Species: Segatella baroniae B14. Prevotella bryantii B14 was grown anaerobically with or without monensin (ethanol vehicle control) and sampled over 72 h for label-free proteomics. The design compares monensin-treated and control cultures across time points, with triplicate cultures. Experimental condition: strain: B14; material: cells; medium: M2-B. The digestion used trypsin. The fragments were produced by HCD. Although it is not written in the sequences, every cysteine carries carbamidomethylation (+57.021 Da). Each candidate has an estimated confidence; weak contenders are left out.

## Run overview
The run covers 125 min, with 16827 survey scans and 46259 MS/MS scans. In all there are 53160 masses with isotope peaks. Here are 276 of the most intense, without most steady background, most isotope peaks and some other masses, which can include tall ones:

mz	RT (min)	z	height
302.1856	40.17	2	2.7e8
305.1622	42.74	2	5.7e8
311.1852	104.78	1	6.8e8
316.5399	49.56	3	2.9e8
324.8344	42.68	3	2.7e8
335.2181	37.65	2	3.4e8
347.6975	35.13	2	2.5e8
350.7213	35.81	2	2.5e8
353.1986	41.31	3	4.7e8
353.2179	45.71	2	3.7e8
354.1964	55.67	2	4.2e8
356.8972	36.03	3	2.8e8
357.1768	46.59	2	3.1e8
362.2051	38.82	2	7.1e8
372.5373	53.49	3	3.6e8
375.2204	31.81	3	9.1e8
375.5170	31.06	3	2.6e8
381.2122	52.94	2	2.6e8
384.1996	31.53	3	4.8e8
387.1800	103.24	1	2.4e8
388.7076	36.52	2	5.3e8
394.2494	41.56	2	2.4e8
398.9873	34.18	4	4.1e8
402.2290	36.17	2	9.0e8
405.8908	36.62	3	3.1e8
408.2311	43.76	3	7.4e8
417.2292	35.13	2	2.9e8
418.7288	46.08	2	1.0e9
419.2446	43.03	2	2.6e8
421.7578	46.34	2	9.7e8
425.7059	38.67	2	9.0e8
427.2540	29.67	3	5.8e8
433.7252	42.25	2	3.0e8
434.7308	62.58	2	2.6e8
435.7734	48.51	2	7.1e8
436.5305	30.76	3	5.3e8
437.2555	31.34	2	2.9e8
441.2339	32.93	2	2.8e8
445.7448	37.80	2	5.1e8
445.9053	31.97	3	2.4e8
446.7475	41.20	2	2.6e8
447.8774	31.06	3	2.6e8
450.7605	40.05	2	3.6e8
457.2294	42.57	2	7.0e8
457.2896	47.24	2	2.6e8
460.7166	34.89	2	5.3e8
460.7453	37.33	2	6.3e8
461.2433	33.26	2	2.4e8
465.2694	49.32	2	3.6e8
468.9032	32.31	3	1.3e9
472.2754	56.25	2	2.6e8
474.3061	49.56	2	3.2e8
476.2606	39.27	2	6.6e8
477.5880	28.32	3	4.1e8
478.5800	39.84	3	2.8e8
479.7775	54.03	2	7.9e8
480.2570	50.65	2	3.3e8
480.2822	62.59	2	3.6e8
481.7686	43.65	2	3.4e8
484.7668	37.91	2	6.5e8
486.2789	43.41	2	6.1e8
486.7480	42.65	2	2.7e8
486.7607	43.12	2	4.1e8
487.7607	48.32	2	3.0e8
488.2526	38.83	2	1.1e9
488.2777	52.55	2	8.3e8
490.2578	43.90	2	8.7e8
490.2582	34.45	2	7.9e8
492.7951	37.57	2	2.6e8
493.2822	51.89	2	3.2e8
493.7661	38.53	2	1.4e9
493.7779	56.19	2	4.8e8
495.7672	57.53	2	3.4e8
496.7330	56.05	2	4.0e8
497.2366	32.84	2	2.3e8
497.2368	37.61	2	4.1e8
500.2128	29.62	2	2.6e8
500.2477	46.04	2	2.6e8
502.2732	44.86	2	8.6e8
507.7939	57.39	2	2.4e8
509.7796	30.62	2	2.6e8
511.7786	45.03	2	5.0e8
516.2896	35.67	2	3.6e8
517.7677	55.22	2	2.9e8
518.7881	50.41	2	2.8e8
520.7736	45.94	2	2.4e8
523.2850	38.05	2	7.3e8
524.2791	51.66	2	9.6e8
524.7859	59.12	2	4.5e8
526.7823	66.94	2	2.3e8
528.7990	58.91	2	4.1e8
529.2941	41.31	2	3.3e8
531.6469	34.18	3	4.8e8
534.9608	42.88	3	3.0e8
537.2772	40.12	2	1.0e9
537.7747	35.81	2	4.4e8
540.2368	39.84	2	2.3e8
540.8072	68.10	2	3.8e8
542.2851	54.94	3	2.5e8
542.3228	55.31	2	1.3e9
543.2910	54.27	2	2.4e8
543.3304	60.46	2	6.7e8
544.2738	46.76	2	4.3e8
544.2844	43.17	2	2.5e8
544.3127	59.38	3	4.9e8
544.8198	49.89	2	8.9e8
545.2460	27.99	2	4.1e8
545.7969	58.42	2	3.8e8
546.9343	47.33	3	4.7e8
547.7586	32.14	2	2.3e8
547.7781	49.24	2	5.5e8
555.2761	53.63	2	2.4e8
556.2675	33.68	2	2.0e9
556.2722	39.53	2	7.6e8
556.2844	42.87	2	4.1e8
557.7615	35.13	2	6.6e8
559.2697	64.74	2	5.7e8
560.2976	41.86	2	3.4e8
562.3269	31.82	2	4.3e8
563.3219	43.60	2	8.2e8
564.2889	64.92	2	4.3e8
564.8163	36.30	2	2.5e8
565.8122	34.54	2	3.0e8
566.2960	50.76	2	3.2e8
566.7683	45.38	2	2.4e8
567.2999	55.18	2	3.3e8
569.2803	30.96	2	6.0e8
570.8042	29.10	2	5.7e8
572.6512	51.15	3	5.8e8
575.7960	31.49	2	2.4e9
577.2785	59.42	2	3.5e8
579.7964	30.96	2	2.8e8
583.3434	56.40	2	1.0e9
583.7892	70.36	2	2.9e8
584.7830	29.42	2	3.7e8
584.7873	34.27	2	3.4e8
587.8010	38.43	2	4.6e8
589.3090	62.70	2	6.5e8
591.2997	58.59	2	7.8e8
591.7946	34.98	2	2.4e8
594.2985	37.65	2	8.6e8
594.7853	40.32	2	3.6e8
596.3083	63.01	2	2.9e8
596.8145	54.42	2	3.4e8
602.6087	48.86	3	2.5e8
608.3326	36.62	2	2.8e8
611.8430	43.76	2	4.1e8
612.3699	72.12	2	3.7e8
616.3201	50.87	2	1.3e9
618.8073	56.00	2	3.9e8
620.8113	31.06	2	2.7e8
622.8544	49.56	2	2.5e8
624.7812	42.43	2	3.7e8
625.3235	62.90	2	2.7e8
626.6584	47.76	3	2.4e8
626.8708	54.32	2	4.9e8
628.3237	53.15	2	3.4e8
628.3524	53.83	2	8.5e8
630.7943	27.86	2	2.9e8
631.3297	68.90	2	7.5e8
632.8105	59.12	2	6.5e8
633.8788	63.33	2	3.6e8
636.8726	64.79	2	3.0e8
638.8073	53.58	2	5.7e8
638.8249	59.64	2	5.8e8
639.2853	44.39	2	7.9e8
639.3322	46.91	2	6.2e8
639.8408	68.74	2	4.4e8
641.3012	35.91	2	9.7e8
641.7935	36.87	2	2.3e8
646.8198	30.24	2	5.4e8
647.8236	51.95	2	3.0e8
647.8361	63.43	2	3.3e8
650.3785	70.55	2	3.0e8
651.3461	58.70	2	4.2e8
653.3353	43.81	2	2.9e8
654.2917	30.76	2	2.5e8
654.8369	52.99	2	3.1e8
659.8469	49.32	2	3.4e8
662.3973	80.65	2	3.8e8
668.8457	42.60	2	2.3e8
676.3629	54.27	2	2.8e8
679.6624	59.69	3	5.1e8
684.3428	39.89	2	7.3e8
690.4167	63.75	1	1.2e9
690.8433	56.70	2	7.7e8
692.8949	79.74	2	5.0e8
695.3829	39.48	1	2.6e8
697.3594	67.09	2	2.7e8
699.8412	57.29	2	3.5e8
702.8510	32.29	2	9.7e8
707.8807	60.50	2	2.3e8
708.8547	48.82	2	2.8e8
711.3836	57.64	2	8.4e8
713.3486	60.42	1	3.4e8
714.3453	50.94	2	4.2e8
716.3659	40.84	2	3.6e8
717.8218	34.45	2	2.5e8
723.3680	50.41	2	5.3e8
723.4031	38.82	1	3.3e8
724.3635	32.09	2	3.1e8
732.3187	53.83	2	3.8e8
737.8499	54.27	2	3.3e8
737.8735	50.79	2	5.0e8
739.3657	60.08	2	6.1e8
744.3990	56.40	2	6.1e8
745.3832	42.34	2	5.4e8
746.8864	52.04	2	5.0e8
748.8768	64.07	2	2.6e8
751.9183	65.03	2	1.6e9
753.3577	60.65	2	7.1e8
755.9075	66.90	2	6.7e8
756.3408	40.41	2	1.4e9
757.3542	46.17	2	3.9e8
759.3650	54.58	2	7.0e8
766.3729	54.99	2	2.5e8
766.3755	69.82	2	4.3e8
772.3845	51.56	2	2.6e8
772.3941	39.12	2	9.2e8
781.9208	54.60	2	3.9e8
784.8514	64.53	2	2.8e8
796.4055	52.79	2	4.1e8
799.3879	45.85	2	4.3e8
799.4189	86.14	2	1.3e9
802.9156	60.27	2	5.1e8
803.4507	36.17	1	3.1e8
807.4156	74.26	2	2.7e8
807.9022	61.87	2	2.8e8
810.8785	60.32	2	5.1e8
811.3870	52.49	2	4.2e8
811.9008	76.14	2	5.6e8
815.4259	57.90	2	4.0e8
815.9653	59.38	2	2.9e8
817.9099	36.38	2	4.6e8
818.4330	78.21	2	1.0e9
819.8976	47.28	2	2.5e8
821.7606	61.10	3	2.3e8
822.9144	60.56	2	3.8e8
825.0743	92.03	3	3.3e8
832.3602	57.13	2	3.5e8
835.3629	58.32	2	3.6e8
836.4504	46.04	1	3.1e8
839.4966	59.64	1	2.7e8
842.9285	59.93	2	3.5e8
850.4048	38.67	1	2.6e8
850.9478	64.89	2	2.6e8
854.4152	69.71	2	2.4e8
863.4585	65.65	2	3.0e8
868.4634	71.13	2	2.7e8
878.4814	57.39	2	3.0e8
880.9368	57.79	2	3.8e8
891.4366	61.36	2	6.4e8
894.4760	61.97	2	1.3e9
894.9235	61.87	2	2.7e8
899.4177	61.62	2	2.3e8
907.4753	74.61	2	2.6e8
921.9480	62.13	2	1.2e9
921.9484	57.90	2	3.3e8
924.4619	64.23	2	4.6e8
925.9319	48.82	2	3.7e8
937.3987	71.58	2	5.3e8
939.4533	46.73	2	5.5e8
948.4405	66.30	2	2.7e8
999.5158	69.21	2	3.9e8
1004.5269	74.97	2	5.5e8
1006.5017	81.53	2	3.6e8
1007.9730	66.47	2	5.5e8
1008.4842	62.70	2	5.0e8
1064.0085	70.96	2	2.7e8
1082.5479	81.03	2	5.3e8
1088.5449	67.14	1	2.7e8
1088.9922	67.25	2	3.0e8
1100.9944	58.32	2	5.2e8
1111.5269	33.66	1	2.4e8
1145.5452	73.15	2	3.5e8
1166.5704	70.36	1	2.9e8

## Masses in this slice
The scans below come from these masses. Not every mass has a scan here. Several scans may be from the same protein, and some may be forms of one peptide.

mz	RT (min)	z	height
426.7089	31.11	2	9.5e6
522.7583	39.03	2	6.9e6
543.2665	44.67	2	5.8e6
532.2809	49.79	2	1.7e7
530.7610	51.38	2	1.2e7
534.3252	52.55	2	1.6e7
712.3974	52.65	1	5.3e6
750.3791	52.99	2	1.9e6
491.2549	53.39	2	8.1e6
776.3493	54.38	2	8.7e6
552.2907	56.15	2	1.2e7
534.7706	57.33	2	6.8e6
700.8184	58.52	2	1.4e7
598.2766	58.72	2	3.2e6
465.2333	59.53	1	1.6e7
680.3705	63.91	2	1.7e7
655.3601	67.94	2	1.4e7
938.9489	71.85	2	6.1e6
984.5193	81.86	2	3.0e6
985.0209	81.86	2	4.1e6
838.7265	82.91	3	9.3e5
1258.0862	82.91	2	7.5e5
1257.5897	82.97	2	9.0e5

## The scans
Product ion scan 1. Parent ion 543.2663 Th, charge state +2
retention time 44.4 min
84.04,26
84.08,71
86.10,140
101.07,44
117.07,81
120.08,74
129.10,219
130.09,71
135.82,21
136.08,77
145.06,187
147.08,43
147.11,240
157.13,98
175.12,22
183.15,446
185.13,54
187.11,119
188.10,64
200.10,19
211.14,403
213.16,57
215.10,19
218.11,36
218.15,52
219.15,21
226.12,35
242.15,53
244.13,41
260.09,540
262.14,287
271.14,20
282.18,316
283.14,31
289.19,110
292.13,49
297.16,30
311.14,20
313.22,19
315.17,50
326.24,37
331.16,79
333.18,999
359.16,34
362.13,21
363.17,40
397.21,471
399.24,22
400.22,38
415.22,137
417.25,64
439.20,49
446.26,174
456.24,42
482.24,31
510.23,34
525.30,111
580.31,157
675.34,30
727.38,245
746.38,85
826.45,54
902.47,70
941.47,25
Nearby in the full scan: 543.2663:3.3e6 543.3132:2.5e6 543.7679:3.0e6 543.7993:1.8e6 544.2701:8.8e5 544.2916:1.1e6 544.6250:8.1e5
Interpretation: SGDVFYQAAK
Confidence in the match: 0.99
Peak identities: 84.04: imm. Q-NH3, 84.08: imm. K-NH3, 101.07: imm. Q, 117.07: a2, 120.08: imm. F, 129.10: y1-H2O, 130.09: y1-NH3, 136.08: imm. Y, 145.06: b2, 147.11: y1, 218.15: y2, 260.09: b3, 271.14: internal QAA, 289.19: y3, 331.16: a4, 359.16: b4, 363.17: internal YQA, 399.24: y4-H2O, 400.22: y4-NH3, 417.25: y4, 439.20: internal FYQ, 510.23: internal FYQA, 580.31: y5, 727.38: y6, 826.45: y7, 941.47: y8
Looks chimeric with: ALGVANDGITR (2+), giving 175.12: y1, 185.13: b2, 242.15: b3, 675.34: y6, 746.38: y7, 902.47: y9

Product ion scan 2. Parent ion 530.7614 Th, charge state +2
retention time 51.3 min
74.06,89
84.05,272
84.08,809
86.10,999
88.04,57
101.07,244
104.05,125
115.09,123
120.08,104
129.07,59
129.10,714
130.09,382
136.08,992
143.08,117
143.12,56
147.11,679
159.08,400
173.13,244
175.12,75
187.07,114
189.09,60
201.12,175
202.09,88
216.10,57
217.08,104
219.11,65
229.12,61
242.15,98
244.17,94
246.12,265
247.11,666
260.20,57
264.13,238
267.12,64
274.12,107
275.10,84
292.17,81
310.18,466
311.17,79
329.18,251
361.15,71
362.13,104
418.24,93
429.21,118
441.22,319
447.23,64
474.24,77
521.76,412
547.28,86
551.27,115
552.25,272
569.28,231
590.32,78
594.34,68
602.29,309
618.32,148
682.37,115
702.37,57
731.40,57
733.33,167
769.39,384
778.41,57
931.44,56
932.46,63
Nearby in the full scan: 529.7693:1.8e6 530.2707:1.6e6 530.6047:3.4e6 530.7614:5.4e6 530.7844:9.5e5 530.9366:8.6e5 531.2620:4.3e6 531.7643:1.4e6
Interpretation: QYSLQMYK
Confidence in the match: 0.99
Peak identities: 84.05: imm. Q-NH3, 84.08: imm. K-NH3, 86.10: imm. L/I, 101.07: a1, 104.05: imm. M, 129.10: y1-H2O, 130.09: y1-NH3, 136.08: imm. Y, 147.11: y1, 173.13: internal SL-CO, 201.12: internal SL, 242.15: internal LQ, 264.13: a2, 274.12: b2-H2O, 275.10: b2-NH3, 292.17: y2-H2O, 310.18: y2, 329.18: internal SLQ, 361.15: b3-H2O, 362.13: b3-NH3, 441.22: y3, 474.24: b4-H2O, 521.76: parent-H2O^2, 551.27: y4-H2O, 552.25: y4-NH3, 569.28: y4, 602.29: b5-H2O, 733.33: b6-H2O, 769.39: y6, 932.46: y7

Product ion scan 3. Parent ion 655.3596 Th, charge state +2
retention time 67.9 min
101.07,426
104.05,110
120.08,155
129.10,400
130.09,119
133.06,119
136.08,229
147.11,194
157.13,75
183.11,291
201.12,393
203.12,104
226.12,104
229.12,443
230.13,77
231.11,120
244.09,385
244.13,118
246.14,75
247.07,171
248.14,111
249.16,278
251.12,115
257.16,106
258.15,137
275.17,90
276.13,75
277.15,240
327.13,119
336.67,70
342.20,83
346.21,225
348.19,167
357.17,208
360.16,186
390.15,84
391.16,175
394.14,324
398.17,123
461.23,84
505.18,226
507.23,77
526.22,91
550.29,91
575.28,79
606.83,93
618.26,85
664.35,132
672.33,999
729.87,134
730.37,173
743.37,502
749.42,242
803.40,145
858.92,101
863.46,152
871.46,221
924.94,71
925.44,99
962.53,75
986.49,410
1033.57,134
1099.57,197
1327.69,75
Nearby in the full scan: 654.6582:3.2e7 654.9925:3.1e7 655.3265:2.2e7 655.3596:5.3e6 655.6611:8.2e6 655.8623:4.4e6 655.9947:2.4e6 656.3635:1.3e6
Interpretation: LYAVNPFTGISK
Confidence in the match: 0.90
Peak identities: 120.08: imm. F, 129.10: y1-H2O, 130.09: y1-NH3, 136.08: imm. Y, 147.11: y1, 249.16: a2, 277.15: b2, 348.19: b3, 749.42: y7, 863.46: y8, 962.53: y9, 1033.57: y10
Looks chimeric with: LDQFMDLIDKAPNDAQK (3+), giving 229.12: b2, 275.17: y2, 346.21: y3, 357.17: b3, 461.23: y4, 575.28: y5, 672.33: y6, 743.37: y7, 871.46: y8, 986.49: y9, 1099.57: y10, 1327.69: y12

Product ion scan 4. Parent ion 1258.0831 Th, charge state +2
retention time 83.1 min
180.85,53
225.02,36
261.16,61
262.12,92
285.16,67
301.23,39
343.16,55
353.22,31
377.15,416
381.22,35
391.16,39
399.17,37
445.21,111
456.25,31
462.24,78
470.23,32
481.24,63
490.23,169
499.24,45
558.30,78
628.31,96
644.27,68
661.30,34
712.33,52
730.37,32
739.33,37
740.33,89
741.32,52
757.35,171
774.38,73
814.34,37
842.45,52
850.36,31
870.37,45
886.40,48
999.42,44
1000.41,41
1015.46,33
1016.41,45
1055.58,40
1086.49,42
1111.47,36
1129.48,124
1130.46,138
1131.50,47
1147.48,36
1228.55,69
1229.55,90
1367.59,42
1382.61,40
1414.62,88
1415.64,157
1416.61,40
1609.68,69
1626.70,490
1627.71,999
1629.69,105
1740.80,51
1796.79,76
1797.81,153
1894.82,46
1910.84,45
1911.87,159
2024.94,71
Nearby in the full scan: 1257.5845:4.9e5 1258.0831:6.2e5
Interpretation: FNDIINGLPDWVNEEEFGYNK as its M+2 isotope
Confidence in the match: 0.95
Peak identities: 261.16: y2, 262.12: b2, 285.16: internal ING, 343.16: internal NDI, 377.15: b3, 399.17: internal PDW, 462.24: a4, 481.24: y4, 490.23: b4, 628.31: y5, 739.33: y6-H2O, 740.33: y6-NH3, 741.32: internal PDWVNE, 757.35: y6, 774.38: b7, 886.40: y7, 1015.46: y8, 1111.47: y9-H2O, 1129.48: y9, 1228.55: y10, 1229.55: y10 isotope, 1414.62: y11, 1609.68: y13-NH3, 1626.70: y13, 1627.71: y13 isotope, 1796.79: y15, 1797.81: y15 isotope, 1910.84: y16

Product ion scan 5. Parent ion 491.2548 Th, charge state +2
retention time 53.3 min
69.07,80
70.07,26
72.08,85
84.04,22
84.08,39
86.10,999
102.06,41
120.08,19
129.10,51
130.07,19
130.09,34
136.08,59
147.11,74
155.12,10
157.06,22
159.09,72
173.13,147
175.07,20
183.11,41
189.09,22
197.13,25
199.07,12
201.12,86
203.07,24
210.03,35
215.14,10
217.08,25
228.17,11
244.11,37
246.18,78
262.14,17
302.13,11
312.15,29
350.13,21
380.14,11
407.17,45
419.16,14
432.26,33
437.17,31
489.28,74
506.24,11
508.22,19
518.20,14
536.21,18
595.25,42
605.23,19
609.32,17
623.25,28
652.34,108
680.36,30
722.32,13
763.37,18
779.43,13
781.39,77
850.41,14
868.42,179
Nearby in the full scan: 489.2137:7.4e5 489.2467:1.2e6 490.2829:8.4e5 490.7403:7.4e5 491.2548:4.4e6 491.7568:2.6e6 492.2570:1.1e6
Interpretation: ISEYGWVK
Confidence in the match: 0.99
Peak identities: 72.08: imm. V, 84.04: imm. E-H2O, 84.08: imm. K-NH3, 86.10: imm. L/I, 102.06: imm. E, 129.10: y1-H2O, 130.09: y1-NH3, 136.08: imm. Y, 147.11: y1, 159.09: imm. W, 173.13: a2, 183.11: b2-H2O, 189.09: internal SE-CO, 199.07: internal SE-H2O, 201.12: b2, 217.08: internal SE, 228.17: y2-H2O, 244.11: internal GW, 246.18: y2, 312.15: b3-H2O, 350.13: internal EYG, 380.14: internal SEY, 407.17: internal YGW, 432.26: y3, 437.17: internal SEYG, 489.28: y4, 506.24: internal YGWV, 536.21: internal EYGW, 652.34: y5, 763.37: y6-H2O, 781.39: y6, 850.41: y7-H2O, 868.42: y7
Looks chimeric with: SDVASFIDK (2+), giving 203.07: b2, 262.14: y2, 302.13: b3, 609.32: y5, 680.36: y6, 779.43: y7

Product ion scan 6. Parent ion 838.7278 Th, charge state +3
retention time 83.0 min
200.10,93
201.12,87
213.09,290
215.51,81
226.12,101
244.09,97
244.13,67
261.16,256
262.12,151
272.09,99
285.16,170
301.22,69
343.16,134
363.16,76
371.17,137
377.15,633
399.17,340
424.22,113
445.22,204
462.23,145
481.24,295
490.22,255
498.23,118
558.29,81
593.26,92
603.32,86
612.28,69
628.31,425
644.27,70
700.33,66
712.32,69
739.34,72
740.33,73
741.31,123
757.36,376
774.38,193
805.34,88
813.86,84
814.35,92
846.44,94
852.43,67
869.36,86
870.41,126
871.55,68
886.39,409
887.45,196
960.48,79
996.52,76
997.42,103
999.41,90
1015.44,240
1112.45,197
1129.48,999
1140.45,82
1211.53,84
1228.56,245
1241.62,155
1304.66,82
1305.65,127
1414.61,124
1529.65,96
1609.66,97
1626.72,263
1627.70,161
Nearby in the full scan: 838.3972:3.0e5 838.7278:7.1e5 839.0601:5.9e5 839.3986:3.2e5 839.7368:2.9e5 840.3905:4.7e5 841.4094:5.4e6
Interpretation: FNDIINGLPDWVNEEEFGYNK as its M+1 isotope
Confidence in the match: 0.99
Peak identities: 213.09: internal PD, 244.09: internal NE, 244.13: y2-NH3, 261.16: y2, 262.12: b2, 285.16: internal ING, 343.16: internal NDI, 377.15: b3, 399.17: internal PDW, 424.22: y3, 462.23: a4, 481.24: y4, 490.22: b4, 498.23: internal PDWV, 603.32: b5, 612.28: internal PDWVN, 628.31: y5, 700.33: b6-NH3, 739.34: y6-H2O, 740.33: y6-NH3, 757.36: y6, 774.38: b7, 805.34: y13-NH3^2, 813.86: y13^2, 814.35: y13^2 isotope, 869.36: y7-NH3, 870.41: y14^2, 886.39: y7, 887.45: b8, 997.42: y8-H2O, 1015.44: y8, 1112.45: y9-NH3, 1129.48: y9, 1211.53: y10-NH3, 1228.56: y10, 1414.61: y11, 1529.65: y12, 1609.66: y13-NH3, 1626.72: y13

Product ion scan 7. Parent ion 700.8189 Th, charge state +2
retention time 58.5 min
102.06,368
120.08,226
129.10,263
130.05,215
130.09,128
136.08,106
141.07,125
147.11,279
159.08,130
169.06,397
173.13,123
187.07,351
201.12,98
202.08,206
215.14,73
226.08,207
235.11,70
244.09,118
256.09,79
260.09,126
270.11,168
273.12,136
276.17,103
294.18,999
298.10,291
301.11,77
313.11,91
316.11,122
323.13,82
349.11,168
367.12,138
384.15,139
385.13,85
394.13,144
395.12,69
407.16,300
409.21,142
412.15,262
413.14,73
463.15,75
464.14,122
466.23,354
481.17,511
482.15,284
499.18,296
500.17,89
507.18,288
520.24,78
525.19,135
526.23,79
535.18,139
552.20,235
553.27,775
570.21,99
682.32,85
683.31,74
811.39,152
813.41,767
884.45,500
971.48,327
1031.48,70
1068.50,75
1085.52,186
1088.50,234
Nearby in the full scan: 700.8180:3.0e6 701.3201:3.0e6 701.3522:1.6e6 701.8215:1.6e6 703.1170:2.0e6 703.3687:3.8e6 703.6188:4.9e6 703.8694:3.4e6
Interpretation: EGENSAIFSGDFK
Confidence in the match: 0.99
Peak identities: 102.06: a1, 120.08: imm. F, 129.10: y1-H2O, 130.09: y1-NH3, 147.11: y1, 159.08: a2, 169.06: b2-H2O, 187.07: b2, 202.08: internal NS, 226.08: internal EN-H2O, 235.11: internal FS, 244.09: internal EN, 260.09: internal SGD, 273.12: internal NSA, 276.17: y2-H2O, 294.18: y2, 298.10: b3-H2O, 301.11: internal GEN, 316.11: b3, 407.16: internal FSGD, 409.21: y3, 412.15: b4-H2O, 466.23: y4, 499.18: b5-H2O, 553.27: y5, 570.21: b6-H2O, 682.32: y6-H2O, 813.41: y7, 884.45: y8, 971.48: y9, 1068.50: y10-NH3, 1085.52: y10

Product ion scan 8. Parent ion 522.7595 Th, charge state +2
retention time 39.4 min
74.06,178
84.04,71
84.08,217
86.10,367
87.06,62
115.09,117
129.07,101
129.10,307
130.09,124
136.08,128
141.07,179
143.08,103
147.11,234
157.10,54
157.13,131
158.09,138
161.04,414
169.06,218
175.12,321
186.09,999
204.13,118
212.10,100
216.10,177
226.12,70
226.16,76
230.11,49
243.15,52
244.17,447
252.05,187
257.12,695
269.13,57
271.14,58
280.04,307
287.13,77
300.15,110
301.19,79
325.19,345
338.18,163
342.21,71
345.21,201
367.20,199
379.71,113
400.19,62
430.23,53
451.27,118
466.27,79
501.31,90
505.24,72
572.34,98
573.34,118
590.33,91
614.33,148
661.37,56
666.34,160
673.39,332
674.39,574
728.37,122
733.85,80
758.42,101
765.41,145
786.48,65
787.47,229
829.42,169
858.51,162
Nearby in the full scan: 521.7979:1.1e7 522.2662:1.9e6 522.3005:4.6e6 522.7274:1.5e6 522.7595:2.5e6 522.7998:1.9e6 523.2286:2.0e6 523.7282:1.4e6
Interpretation: TNTNYIYR
Confidence in the match: 0.99
Peak identities: 74.06: a1, 86.10: imm. L/I, 87.06: imm. N, 136.08: imm. Y, 158.09: y1-NH3, 175.12: y1, 216.10: b2, 338.18: y2, 451.27: y3, 614.33: y4, 728.37: y5, 829.42: y6
Looks chimeric with: ANAITAGVTPK (2+), giving 147.11: y1, 186.09: b2, 244.17: y2, 257.12: b3, 345.21: y3, 501.31: y5, 572.34: y6, 673.39: y7, 786.48: y8

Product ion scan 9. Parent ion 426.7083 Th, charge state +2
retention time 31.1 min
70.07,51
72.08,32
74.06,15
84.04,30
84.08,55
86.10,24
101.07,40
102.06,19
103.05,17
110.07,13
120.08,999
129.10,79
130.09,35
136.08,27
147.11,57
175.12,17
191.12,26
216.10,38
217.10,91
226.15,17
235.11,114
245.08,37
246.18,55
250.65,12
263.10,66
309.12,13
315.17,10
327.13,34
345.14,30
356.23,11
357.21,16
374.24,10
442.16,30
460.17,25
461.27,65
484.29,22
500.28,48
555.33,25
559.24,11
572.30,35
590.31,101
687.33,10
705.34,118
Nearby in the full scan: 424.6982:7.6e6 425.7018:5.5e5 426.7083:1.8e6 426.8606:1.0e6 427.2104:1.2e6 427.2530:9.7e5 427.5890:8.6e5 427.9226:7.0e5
Interpretation: FDESQVK
Confidence in the match: 0.99
Peak identities: 72.08: imm. V, 84.04: imm. E-H2O, 84.08: imm. K-NH3, 101.07: imm. Q, 102.06: imm. E, 120.08: imm. F, 129.10: y1-H2O, 130.09: y1-NH3, 147.11: y1, 216.10: internal SQ, 235.11: a2, 245.08: internal DE, 246.18: y2, 263.10: b2, 315.17: internal SQV, 327.13: internal ESQ-H2O, 345.14: internal ESQ, 356.23: y3-H2O, 357.21: y3-NH3, 374.24: y3, 460.17: internal DESQ, 461.27: y4, 572.30: y5-H2O, 590.31: y5, 687.33: y6-H2O, 705.34: y6

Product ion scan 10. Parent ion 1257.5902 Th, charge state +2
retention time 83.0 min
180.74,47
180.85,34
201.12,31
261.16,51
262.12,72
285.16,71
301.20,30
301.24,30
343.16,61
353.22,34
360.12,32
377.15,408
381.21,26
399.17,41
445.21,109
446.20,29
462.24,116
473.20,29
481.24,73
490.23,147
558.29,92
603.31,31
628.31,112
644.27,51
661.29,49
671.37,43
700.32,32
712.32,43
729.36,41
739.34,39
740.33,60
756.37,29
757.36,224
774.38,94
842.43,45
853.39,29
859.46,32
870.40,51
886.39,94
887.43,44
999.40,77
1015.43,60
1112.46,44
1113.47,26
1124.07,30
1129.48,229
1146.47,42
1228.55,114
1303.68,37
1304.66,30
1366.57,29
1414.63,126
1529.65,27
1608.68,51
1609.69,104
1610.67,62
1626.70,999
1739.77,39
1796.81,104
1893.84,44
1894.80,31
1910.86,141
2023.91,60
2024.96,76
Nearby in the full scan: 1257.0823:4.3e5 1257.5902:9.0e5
Interpretation: FNDIINGLPDWVNEEEFGYNK as its M+1 isotope
Confidence in the match: 0.99
Peak identities: 261.16: y2, 262.12: b2, 285.16: internal ING, 343.16: internal NDI, 360.12: b3-NH3, 377.15: b3, 399.17: internal PDW, 462.24: a4, 473.20: b4-NH3, 481.24: y4, 490.23: b4, 603.31: b5, 628.31: y5, 700.32: b6-NH3, 739.34: y6-H2O, 740.33: y6-NH3, 756.37: b7-H2O, 757.36: y6, 774.38: b7, 870.40: y14^2, 886.39: y7, 1015.43: y8, 1112.46: y9-NH3, 1129.48: y9, 1228.55: y10, 1414.63: y11, 1529.65: y12, 1608.68: y13-H2O, 1609.69: y13-NH3, 1626.70: y13, 1739.77: y14, 1796.81: y15, 1893.84: y16-NH3, 1910.86: y16, 2023.91: y17

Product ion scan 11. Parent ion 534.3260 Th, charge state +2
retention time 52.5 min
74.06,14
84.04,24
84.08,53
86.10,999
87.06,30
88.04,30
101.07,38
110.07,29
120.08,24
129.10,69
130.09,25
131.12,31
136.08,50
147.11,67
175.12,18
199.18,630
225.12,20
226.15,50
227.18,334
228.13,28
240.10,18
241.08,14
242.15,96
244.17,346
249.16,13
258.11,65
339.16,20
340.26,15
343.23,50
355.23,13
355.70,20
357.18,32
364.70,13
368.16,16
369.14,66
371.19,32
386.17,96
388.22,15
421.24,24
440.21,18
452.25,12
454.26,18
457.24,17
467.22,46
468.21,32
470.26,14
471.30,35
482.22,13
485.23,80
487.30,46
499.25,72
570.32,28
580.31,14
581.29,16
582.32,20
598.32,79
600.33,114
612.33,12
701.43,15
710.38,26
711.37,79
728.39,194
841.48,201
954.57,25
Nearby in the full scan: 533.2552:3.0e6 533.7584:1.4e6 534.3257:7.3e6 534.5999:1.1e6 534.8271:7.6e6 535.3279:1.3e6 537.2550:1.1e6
Interpretation: LLIQEQVPK
Confidence in the match: 0.99
Peak identities: 84.04: imm. E-H2O, 84.08: imm. K-NH3, 86.10: imm. L/I, 101.07: imm. Q, 129.10: y1-H2O, 130.09: y1-NH3, 147.11: y1, 199.18: a2, 226.15: y2-H2O, 227.18: b2, 228.13: internal QV, 240.10: internal QE-H2O, 242.15: internal IQ, 244.17: y2, 258.11: internal QE, 339.16: internal EQV-H2O, 340.26: b3, 343.23: y3, 355.23: internal LIQ, 355.70: y6-H2O^2, 357.18: internal EQV, 364.70: y6^2, 368.16: internal QEQ-H2O, 371.19: internal IQE, 386.17: internal QEQ, 421.24: y7^2, 454.26: y4-NH3, 471.30: y4, 485.23: internal QEQV, 499.25: internal IQEQ, 582.32: y5-H2O, 600.33: y5, 710.38: y6-H2O, 711.37: y6-NH3, 728.39: y6, 841.48: y7, 954.57: y8

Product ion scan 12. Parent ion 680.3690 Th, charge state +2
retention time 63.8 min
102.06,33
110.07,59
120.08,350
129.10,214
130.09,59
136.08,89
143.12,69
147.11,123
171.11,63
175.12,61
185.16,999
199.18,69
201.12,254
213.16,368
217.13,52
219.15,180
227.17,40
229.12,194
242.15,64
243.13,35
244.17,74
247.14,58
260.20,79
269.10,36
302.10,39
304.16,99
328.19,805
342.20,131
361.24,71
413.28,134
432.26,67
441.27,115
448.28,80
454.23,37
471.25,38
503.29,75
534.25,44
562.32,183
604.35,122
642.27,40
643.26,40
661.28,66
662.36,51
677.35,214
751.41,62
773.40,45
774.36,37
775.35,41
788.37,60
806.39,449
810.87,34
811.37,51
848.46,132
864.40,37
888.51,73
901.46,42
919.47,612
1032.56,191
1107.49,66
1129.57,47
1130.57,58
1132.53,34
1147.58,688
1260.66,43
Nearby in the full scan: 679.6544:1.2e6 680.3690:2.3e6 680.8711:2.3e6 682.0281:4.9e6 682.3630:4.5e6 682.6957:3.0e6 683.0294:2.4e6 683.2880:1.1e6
Interpretation: VIDILEDNSTLK
Confidence in the match: 0.99
Peak identities: 102.06: imm. E, 129.10: y1-H2O, 130.09: y1-NH3, 147.11: y1, 185.16: a2, 199.18: internal IL-CO, 201.12: internal ID-CO, 213.16: b2, 227.17: internal IL, 229.12: internal ID, 243.13: internal LE, 260.20: y2, 328.19: b3, 342.20: internal IDI, 361.24: y3, 413.28: a4, 441.27: b4, 448.28: y4, 471.25: internal DILE, 562.32: y5, 677.35: y6, 788.37: y7-H2O, 806.39: y7, 901.46: y8-H2O, 919.47: y8, 1032.56: y9, 1129.57: y10-H2O, 1130.57: y10-NH3, 1147.58: y10, 1260.66: y11
Looks chimeric with: MHAGTYIDGENPFTAGSLR (3+), giving 175.12: y1, 269.10: b2, 432.26: y4, 503.29: y5, 661.28: b6, 751.41: y7, 774.36: b7, 848.46: y8

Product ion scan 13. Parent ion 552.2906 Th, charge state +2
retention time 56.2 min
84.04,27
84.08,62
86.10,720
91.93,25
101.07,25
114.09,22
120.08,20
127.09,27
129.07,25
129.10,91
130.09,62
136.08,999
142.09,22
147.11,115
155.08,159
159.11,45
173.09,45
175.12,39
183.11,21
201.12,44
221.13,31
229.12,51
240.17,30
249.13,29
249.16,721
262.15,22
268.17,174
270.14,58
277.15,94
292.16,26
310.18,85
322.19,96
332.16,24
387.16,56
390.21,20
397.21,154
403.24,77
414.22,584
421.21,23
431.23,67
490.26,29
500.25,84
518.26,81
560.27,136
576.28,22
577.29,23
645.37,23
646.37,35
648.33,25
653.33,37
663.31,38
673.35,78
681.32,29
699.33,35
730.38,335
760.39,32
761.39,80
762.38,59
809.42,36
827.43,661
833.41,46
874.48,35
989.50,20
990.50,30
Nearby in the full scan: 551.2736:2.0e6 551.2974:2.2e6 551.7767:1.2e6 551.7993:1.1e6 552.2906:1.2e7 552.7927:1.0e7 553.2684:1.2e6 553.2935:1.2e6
Interpretation: IYPGLYSYK
Confidence in the match: 0.99
Peak identities: 84.08: imm. K-NH3, 86.10: imm. L/I, 127.09: internal PG-CO, 129.10: y1-H2O, 130.09: y1-NH3, 136.08: imm. Y, 147.11: y1, 155.08: internal PG, 249.16: a2, 268.17: internal PGL, 277.15: b2, 292.16: y2-H2O, 310.18: y2, 397.21: y3, 414.22: y7^2, 421.21: internal GLYS, 431.23: b4, 518.26: internal PGLYS, 560.27: y4, 673.35: y5, 681.32: internal PGLYSY, 730.38: y6, 809.42: y7-H2O, 827.43: y7, 990.50: y8

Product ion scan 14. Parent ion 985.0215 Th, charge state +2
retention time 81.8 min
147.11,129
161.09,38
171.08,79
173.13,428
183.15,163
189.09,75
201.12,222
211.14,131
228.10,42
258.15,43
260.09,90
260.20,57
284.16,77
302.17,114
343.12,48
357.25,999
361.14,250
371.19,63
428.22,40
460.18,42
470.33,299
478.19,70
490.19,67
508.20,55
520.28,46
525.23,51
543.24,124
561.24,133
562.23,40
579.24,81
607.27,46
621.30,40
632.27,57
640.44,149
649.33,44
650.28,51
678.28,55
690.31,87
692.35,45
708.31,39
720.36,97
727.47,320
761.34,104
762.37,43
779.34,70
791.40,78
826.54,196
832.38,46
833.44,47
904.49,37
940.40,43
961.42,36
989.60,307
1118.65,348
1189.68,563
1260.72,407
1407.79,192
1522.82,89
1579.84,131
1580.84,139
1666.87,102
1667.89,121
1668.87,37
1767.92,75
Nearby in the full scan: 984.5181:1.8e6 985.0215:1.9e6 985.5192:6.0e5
Interpretation: SITSGDFAAEYVSGIIPIK as its M+1 isotope
Confidence in the match: 0.99
Peak identities: 147.11: y1, 161.09: internal TS-CO, 171.08: internal TS-H2O, 173.13: a2, 183.15: internal IP-CO, 189.09: internal TS, 201.12: b2, 211.14: internal IP, 258.15: internal SGI, 260.09: internal SGD, 260.20: y2, 284.16: b3-H2O, 302.17: b3, 357.25: y3, 361.14: internal TSGD, 371.19: b4-H2O, 428.22: b5-H2O, 470.33: y4, 543.24: b6-H2O, 640.44: y6, 690.31: b7-H2O, 727.47: y7, 826.54: y8, 832.38: b9-H2O, 961.42: b10-H2O, 989.60: y9, 1118.65: y10, 1189.68: y11, 1260.72: y12, 1407.79: y13, 1522.82: y14, 1579.84: y15, 1580.84: y15 isotope, 1666.87: y16, 1667.89: y16 isotope, 1767.92: y17

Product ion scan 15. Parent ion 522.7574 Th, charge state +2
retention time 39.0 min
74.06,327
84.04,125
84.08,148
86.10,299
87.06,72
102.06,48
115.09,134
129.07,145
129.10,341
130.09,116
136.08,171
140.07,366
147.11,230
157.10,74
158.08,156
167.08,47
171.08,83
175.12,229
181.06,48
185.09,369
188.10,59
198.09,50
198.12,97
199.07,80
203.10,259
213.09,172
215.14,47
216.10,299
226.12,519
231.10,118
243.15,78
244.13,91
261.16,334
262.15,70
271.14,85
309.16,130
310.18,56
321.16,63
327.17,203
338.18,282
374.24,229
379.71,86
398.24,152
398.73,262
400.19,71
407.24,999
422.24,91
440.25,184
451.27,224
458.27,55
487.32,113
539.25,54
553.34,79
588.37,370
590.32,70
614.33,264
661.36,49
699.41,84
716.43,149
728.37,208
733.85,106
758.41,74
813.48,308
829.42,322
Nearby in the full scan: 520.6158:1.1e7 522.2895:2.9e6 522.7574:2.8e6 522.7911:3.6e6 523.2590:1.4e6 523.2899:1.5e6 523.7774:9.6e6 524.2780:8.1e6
Same precursor as scan 8 and at about the same time. Recurring here: scan 8's b2, y1, y2, y3, y4, y5 and y6.
Interpretation: TNTNYIYR
Confidence in the match: 0.99
Peak identities: 74.06: a1, 86.10: imm. L/I, 87.06: imm. N, 136.08: imm. Y, 175.12: y1, 188.10: a2, 198.09: b2-H2O, 199.07: b2-NH3, 216.10: b2, 321.16: y2-NH3, 338.18: y2, 451.27: y3, 614.33: y4, 728.37: y5, 829.42: y6

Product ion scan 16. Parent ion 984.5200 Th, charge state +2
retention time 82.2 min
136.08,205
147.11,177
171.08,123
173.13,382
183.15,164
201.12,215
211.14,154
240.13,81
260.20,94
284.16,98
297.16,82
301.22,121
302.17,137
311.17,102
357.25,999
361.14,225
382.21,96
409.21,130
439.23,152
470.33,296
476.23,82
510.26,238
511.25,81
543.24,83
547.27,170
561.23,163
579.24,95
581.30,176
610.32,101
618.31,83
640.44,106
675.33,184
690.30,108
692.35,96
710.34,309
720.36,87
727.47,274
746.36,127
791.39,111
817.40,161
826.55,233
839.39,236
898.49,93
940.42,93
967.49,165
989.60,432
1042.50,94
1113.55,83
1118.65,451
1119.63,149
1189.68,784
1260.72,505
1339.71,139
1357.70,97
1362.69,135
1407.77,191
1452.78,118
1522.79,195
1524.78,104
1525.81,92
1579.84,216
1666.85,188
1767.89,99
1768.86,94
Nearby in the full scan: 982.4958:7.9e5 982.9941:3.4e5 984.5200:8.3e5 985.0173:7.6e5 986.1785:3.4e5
Interpretation: SITSGDFAAEYVSGIIPIK
Confidence in the match: 0.99
Peak identities: 136.08: imm. Y, 147.11: y1, 173.13: a2, 183.15: internal IP-CO, 201.12: b2, 211.14: internal IP, 260.20: y2, 284.16: b3-H2O, 302.17: b3, 357.25: y3, 361.14: internal TSGD, 470.33: y4, 543.24: b6-H2O, 640.44: y6, 690.30: b7-H2O, 727.47: y7, 826.55: y8, 989.60: y9, 1118.65: y10, 1189.68: y11, 1260.72: y12, 1407.77: y13, 1579.84: y15, 1666.85: y16

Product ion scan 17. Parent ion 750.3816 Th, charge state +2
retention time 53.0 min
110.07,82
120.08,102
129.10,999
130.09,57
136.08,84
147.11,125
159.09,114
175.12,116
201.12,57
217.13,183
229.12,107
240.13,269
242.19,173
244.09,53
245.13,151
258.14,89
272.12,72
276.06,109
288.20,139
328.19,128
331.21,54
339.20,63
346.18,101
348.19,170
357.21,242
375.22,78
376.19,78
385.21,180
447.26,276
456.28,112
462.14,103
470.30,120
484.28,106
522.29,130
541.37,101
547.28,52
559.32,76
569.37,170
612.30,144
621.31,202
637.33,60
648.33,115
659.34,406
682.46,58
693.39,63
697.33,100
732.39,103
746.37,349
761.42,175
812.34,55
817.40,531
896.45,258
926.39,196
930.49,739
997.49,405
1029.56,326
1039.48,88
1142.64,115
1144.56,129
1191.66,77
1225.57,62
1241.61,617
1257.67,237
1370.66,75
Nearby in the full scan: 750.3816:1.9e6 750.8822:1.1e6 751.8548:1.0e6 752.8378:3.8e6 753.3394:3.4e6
Interpretation: KEPFTFTTSEGVR as its M+1 isotope
Confidence in the match: 0.99
Peak identities: 120.08: imm. F, 175.12: y1, 240.13: b2-H2O, 258.14: b2, 331.21: y3, 346.18: internal PFT, 547.28: y5, 612.30: y11-H2O^2, 621.31: y11^2, 648.33: y6, 896.45: y8, 997.49: y9, 1144.56: y10, 1225.57: b11, 1241.61: y11, 1370.66: y12

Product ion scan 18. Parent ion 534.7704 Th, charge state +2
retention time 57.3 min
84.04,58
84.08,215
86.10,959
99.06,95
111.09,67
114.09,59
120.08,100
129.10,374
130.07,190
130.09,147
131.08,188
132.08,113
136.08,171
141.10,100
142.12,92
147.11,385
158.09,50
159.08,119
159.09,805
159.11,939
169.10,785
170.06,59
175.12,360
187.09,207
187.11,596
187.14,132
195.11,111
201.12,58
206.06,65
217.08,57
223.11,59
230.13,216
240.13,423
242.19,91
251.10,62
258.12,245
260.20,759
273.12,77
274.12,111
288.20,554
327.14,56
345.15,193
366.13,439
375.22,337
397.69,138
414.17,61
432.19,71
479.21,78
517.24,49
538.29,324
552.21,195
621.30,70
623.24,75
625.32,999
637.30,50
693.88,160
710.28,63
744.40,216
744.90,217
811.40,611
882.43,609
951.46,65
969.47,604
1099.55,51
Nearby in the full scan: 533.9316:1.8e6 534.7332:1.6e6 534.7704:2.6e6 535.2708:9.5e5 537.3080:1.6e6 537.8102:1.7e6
Interpretation: VSAWSYDLK
Confidence in the match: 0.99
Peak identities: 84.08: imm. K-NH3, 86.10: imm. L/I, 129.10: y1-H2O, 130.09: y1-NH3, 131.08: internal SA-CO, 136.08: imm. Y, 147.11: y1, 159.08: internal SA, 159.09: imm. W, 159.11: a2, 169.10: b2-H2O, 187.11: b2, 223.11: internal SY-CO, 230.13: internal AW-CO, 240.13: b3-H2O, 242.19: y2-H2O, 251.10: internal SY, 258.12: internal AW, 260.20: y2, 274.12: internal WS, 345.15: internal SAW, 366.13: internal SYD, 375.22: y3, 397.69: y6-NH3^2, 432.19: internal SAWS, 479.21: internal SYDL, 538.29: y4, 552.21: internal WSYD, 625.32: y5, 811.40: y6, 882.43: y7, 951.46: y8-H2O, 969.47: y8

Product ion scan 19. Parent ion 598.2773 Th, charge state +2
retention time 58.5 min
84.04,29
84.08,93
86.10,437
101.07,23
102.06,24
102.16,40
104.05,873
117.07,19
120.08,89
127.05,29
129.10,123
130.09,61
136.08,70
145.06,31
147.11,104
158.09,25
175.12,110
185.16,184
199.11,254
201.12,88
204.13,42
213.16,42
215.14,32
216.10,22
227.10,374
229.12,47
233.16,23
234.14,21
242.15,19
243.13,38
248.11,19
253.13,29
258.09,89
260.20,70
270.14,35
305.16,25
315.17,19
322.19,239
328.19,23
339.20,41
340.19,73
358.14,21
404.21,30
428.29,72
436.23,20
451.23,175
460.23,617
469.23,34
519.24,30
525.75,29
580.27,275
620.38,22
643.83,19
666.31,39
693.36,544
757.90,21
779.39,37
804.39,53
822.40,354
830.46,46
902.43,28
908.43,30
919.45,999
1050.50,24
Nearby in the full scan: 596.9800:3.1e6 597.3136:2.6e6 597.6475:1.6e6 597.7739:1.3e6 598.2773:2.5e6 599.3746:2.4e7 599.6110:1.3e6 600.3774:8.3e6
Interpretation: GSMPEIEEFR as its M+1 isotope
Confidence in the match: 0.99
Peak identities: 84.04: imm. E-H2O, 86.10: imm. L/I, 102.06: imm. E, 104.05: imm. M, 117.07: a2, 120.08: imm. F, 127.05: b2-H2O, 145.06: b2, 158.09: y1-NH3, 175.12: y1, 199.11: internal PE-CO, 215.14: internal EI-CO, 227.10: internal PE, 243.13: internal EI, 248.11: a3, 258.09: b3-H2O, 305.16: y2-NH3, 322.19: y2, 340.19: internal PEI, 358.14: internal MPE, 451.23: y3, 460.23: y7^2, 469.23: internal PEIE, 519.24: internal IEEF, 525.75: y8^2, 580.27: y4, 693.36: y5, 804.39: y6-H2O, 822.40: y6, 902.43: y7-NH3, 919.45: y7, 1050.50: y8

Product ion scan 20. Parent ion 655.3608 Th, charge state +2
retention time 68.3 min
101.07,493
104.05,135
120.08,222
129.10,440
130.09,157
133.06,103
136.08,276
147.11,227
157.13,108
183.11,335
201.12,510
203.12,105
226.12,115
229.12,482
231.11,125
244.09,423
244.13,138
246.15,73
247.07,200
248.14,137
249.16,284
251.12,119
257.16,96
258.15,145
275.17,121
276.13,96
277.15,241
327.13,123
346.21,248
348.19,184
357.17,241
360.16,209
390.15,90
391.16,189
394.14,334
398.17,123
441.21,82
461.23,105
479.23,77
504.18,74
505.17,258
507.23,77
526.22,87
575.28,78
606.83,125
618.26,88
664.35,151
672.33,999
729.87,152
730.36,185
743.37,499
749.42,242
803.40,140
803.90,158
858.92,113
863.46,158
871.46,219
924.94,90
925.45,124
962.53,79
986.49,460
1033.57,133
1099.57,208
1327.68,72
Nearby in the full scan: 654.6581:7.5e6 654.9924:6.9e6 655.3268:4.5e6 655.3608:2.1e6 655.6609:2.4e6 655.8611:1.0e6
Same precursor as scan 3 and at about the same time. The peaks in common include scan 3's b2, b3, y1, y7, y8, y9 and y10.
Interpretation: LYAVNPFTGISK
Confidence in the match: 0.90
Peak identities: 120.08: imm. F, 129.10: y1-H2O, 130.09: y1-NH3, 136.08: imm. Y, 147.11: y1, 249.16: a2, 277.15: b2, 348.19: b3, 749.42: y7, 863.46: y8, 962.53: y9, 1033.57: y10
Looks chimeric with: LDQFMDLIDKAPNDAQK (3+), giving 229.12: b2, 275.17: y2, 346.21: y3, 357.17: b3, 461.23: y4, 575.28: y5, 672.33: y6, 743.37: y7, 871.46: y8, 986.49: y9, 1099.57: y10, 1327.68: y12

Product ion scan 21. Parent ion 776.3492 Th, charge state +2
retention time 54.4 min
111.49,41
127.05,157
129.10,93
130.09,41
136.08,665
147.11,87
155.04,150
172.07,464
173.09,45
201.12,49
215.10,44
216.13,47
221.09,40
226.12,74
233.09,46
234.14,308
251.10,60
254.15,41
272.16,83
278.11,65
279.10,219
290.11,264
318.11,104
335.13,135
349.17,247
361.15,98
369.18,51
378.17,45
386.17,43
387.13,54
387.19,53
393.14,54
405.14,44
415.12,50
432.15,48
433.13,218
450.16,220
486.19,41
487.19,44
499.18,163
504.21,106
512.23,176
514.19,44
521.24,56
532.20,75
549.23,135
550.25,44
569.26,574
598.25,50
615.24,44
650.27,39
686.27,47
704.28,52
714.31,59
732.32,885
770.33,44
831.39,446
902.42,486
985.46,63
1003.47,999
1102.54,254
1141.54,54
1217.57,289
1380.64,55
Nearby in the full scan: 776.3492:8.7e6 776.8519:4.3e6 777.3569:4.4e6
Interpretation: GNYDVTAVYGYDSK
Confidence in the match: 0.99
Peak identities: 129.10: y1-H2O, 130.09: y1-NH3, 136.08: imm. Y, 147.11: y1, 155.04: b2-NH3, 172.07: b2, 173.09: internal TA, 201.12: internal VT, 215.10: internal DV, 216.13: y2-H2O, 221.09: internal YG, 234.14: y2, 251.10: internal YD-CO, 254.15: internal VTA-H2O, 272.16: internal VTA, 278.11: internal NY, 279.10: internal YD, 318.11: b3-NH3, 335.13: b3, 349.17: y3, 378.17: internal YDV, 387.19: internal DVTA, 432.15: b4-H2O, 433.13: b4-NH3, 450.16: b4, 499.18: internal YGYD, 512.23: y4, 521.24: a5, 532.20: b5-NH3, 549.23: b5, 569.26: y5, 650.27: b6, 704.28: b7-NH3, 714.31: y6-H2O, 732.32: y6, 831.39: y7, 902.42: y8, 985.46: y9-H2O, 1003.47: y9, 1102.54: y10, 1217.57: y11, 1380.64: y12

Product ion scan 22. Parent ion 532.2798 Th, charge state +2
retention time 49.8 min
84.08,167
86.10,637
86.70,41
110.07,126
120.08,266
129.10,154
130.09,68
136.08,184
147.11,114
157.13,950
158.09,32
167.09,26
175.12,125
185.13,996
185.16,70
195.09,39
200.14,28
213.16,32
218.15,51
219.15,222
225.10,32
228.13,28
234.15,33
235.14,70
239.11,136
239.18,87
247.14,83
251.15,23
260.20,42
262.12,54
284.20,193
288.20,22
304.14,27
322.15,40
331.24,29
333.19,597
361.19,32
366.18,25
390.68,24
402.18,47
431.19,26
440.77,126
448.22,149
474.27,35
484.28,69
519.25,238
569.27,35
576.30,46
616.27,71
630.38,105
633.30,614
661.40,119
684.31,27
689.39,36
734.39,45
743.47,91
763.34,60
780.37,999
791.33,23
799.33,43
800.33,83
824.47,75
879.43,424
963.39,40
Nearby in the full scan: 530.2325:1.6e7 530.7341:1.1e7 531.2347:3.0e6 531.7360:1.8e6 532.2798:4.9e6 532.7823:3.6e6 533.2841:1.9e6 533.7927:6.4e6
Interpretation: ALVFNADGTR
Confidence in the match: 0.99
Peak identities: 86.10: imm. L/I, 120.08: imm. F, 157.13: a2, 158.09: y1-NH3, 175.12: y1, 185.13: b2, 185.16: internal LV-CO, 213.16: internal LV, 219.15: internal VF-CO, 247.14: internal VF, 262.12: internal FN, 284.20: b3, 333.19: y3, 361.19: internal VFN, 390.68: y7^2, 431.19: y4-NH3, 448.22: y4, 474.27: internal LVFN, 519.25: y5, 616.27: y6-NH3, 633.30: y6, 763.34: y7-NH3, 780.37: y7, 879.43: y8

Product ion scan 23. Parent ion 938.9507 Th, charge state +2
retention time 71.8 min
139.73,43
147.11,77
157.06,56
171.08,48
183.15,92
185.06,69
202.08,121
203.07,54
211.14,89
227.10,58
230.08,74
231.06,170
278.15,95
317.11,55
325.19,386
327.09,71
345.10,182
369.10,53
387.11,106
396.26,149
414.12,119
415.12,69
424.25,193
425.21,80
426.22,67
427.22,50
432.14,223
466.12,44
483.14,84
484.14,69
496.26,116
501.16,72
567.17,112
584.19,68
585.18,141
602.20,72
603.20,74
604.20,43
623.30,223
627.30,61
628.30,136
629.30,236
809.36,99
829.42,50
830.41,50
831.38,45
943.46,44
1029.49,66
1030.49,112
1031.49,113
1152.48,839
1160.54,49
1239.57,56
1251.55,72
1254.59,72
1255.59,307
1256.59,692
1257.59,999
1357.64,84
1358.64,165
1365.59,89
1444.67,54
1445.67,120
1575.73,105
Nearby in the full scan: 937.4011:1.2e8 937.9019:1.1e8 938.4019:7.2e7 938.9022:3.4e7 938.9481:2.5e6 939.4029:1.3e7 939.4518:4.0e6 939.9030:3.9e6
Interpretation: TSIPLNVPMDADGYMPR
Confidence in the match: 0.90
Peak identities: 171.08: b2-H2O, 623.30: y5, 809.36: y7, 1152.48: y10, 1251.55: y11, 1365.59: y12, 1575.73: y14
Looks chimeric with: DDNSSTPESNSLMAFMK (2+), giving 147.11: y1, 231.06: b2, 278.15: y2, 345.10: b3, 432.14: b4, 496.26: y4, 627.30: y5, 1254.59: y11

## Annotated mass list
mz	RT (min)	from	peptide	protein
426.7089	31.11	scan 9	FDESQVK	Dipeptidyl-peptidase IV (D8DWG8)
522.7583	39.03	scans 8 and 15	TNTNYIYR	Dipeptidyl-peptidase IV (D8DWG8)
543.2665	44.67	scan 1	SGDVFYQAAK	Dipeptidyl-peptidase IV (D8DWG8)
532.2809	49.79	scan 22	ALVFNADGTR	Dipeptidyl-peptidase IV (D8DWG8)
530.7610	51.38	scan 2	QYSLQMYK	Dipeptidyl-peptidase IV (D8DWG8)
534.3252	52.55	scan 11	LLIQEQVPK	Dipeptidyl-peptidase IV (D8DWG8)
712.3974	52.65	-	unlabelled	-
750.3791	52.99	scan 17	KEPFTFTTSEGVR as its M+1 isotope	Dipeptidyl-peptidase IV (D8DWG8)
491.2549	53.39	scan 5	ISEYGWVK	Dipeptidyl-peptidase IV (D8DWG8)
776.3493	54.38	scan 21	GNYDVTAVYGYDSK	Dipeptidyl-peptidase IV (D8DWG8)
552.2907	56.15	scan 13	IYPGLYSYK	Dipeptidyl-peptidase IV (D8DWG8)
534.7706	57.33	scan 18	VSAWSYDLK	Dipeptidyl-peptidase IV (D8DWG8)
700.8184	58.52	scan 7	EGENSAIFSGDFK	Dipeptidyl-peptidase IV (D8DWG8)
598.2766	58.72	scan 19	GSMPEIEEFR as its M+1 isotope	Dipeptidyl-peptidase IV (D8DWG8)
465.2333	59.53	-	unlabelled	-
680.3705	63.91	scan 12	VIDILEDNSTLK	Dipeptidyl-peptidase IV (D8DWG8)
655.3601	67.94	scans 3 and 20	LYAVNPFTGISK	Dipeptidyl-peptidase IV (D8DWG8)
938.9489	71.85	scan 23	TSIPLNVPMDADGYMPR	Dipeptidyl-peptidase IV (D8DWG8)
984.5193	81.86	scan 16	SITSGDFAAEYVSGIIPIK	Dipeptidyl-peptidase IV (D8DWG8)
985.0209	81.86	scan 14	SITSGDFAAEYVSGIIPIK as its M+1 isotope	Dipeptidyl-peptidase IV (D8DWG8)
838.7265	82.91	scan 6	FNDIINGLPDWVNEEEFGYNK as its M+1 isotope	Dipeptidyl-peptidase IV (D8DWG8)
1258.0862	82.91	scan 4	FNDIINGLPDWVNEEEFGYNK as its M+2 isotope	Dipeptidyl-peptidase IV (D8DWG8)
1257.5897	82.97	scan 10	FNDIINGLPDWVNEEEFGYNK as its M+1 isotope	Dipeptidyl-peptidase IV (D8DWG8)

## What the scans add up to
- Scans 1, 2, 3, 4, 5, 6, 7, 8, 9, 10, 11, 12, 13, 14, 15, 16, 17, 18, 19, 20, 21, 22 and 23: 18 peptides of Dipeptidyl-peptidase IV (PBR_2001, D8DWG8, Segatella baroniae). These scans cover residues 28-46, 105-112, 177-207, 213-246, 257-265, 268-284, 308-328, 373-396, 420-432, 456-467 and 470-490 of its 733 residues.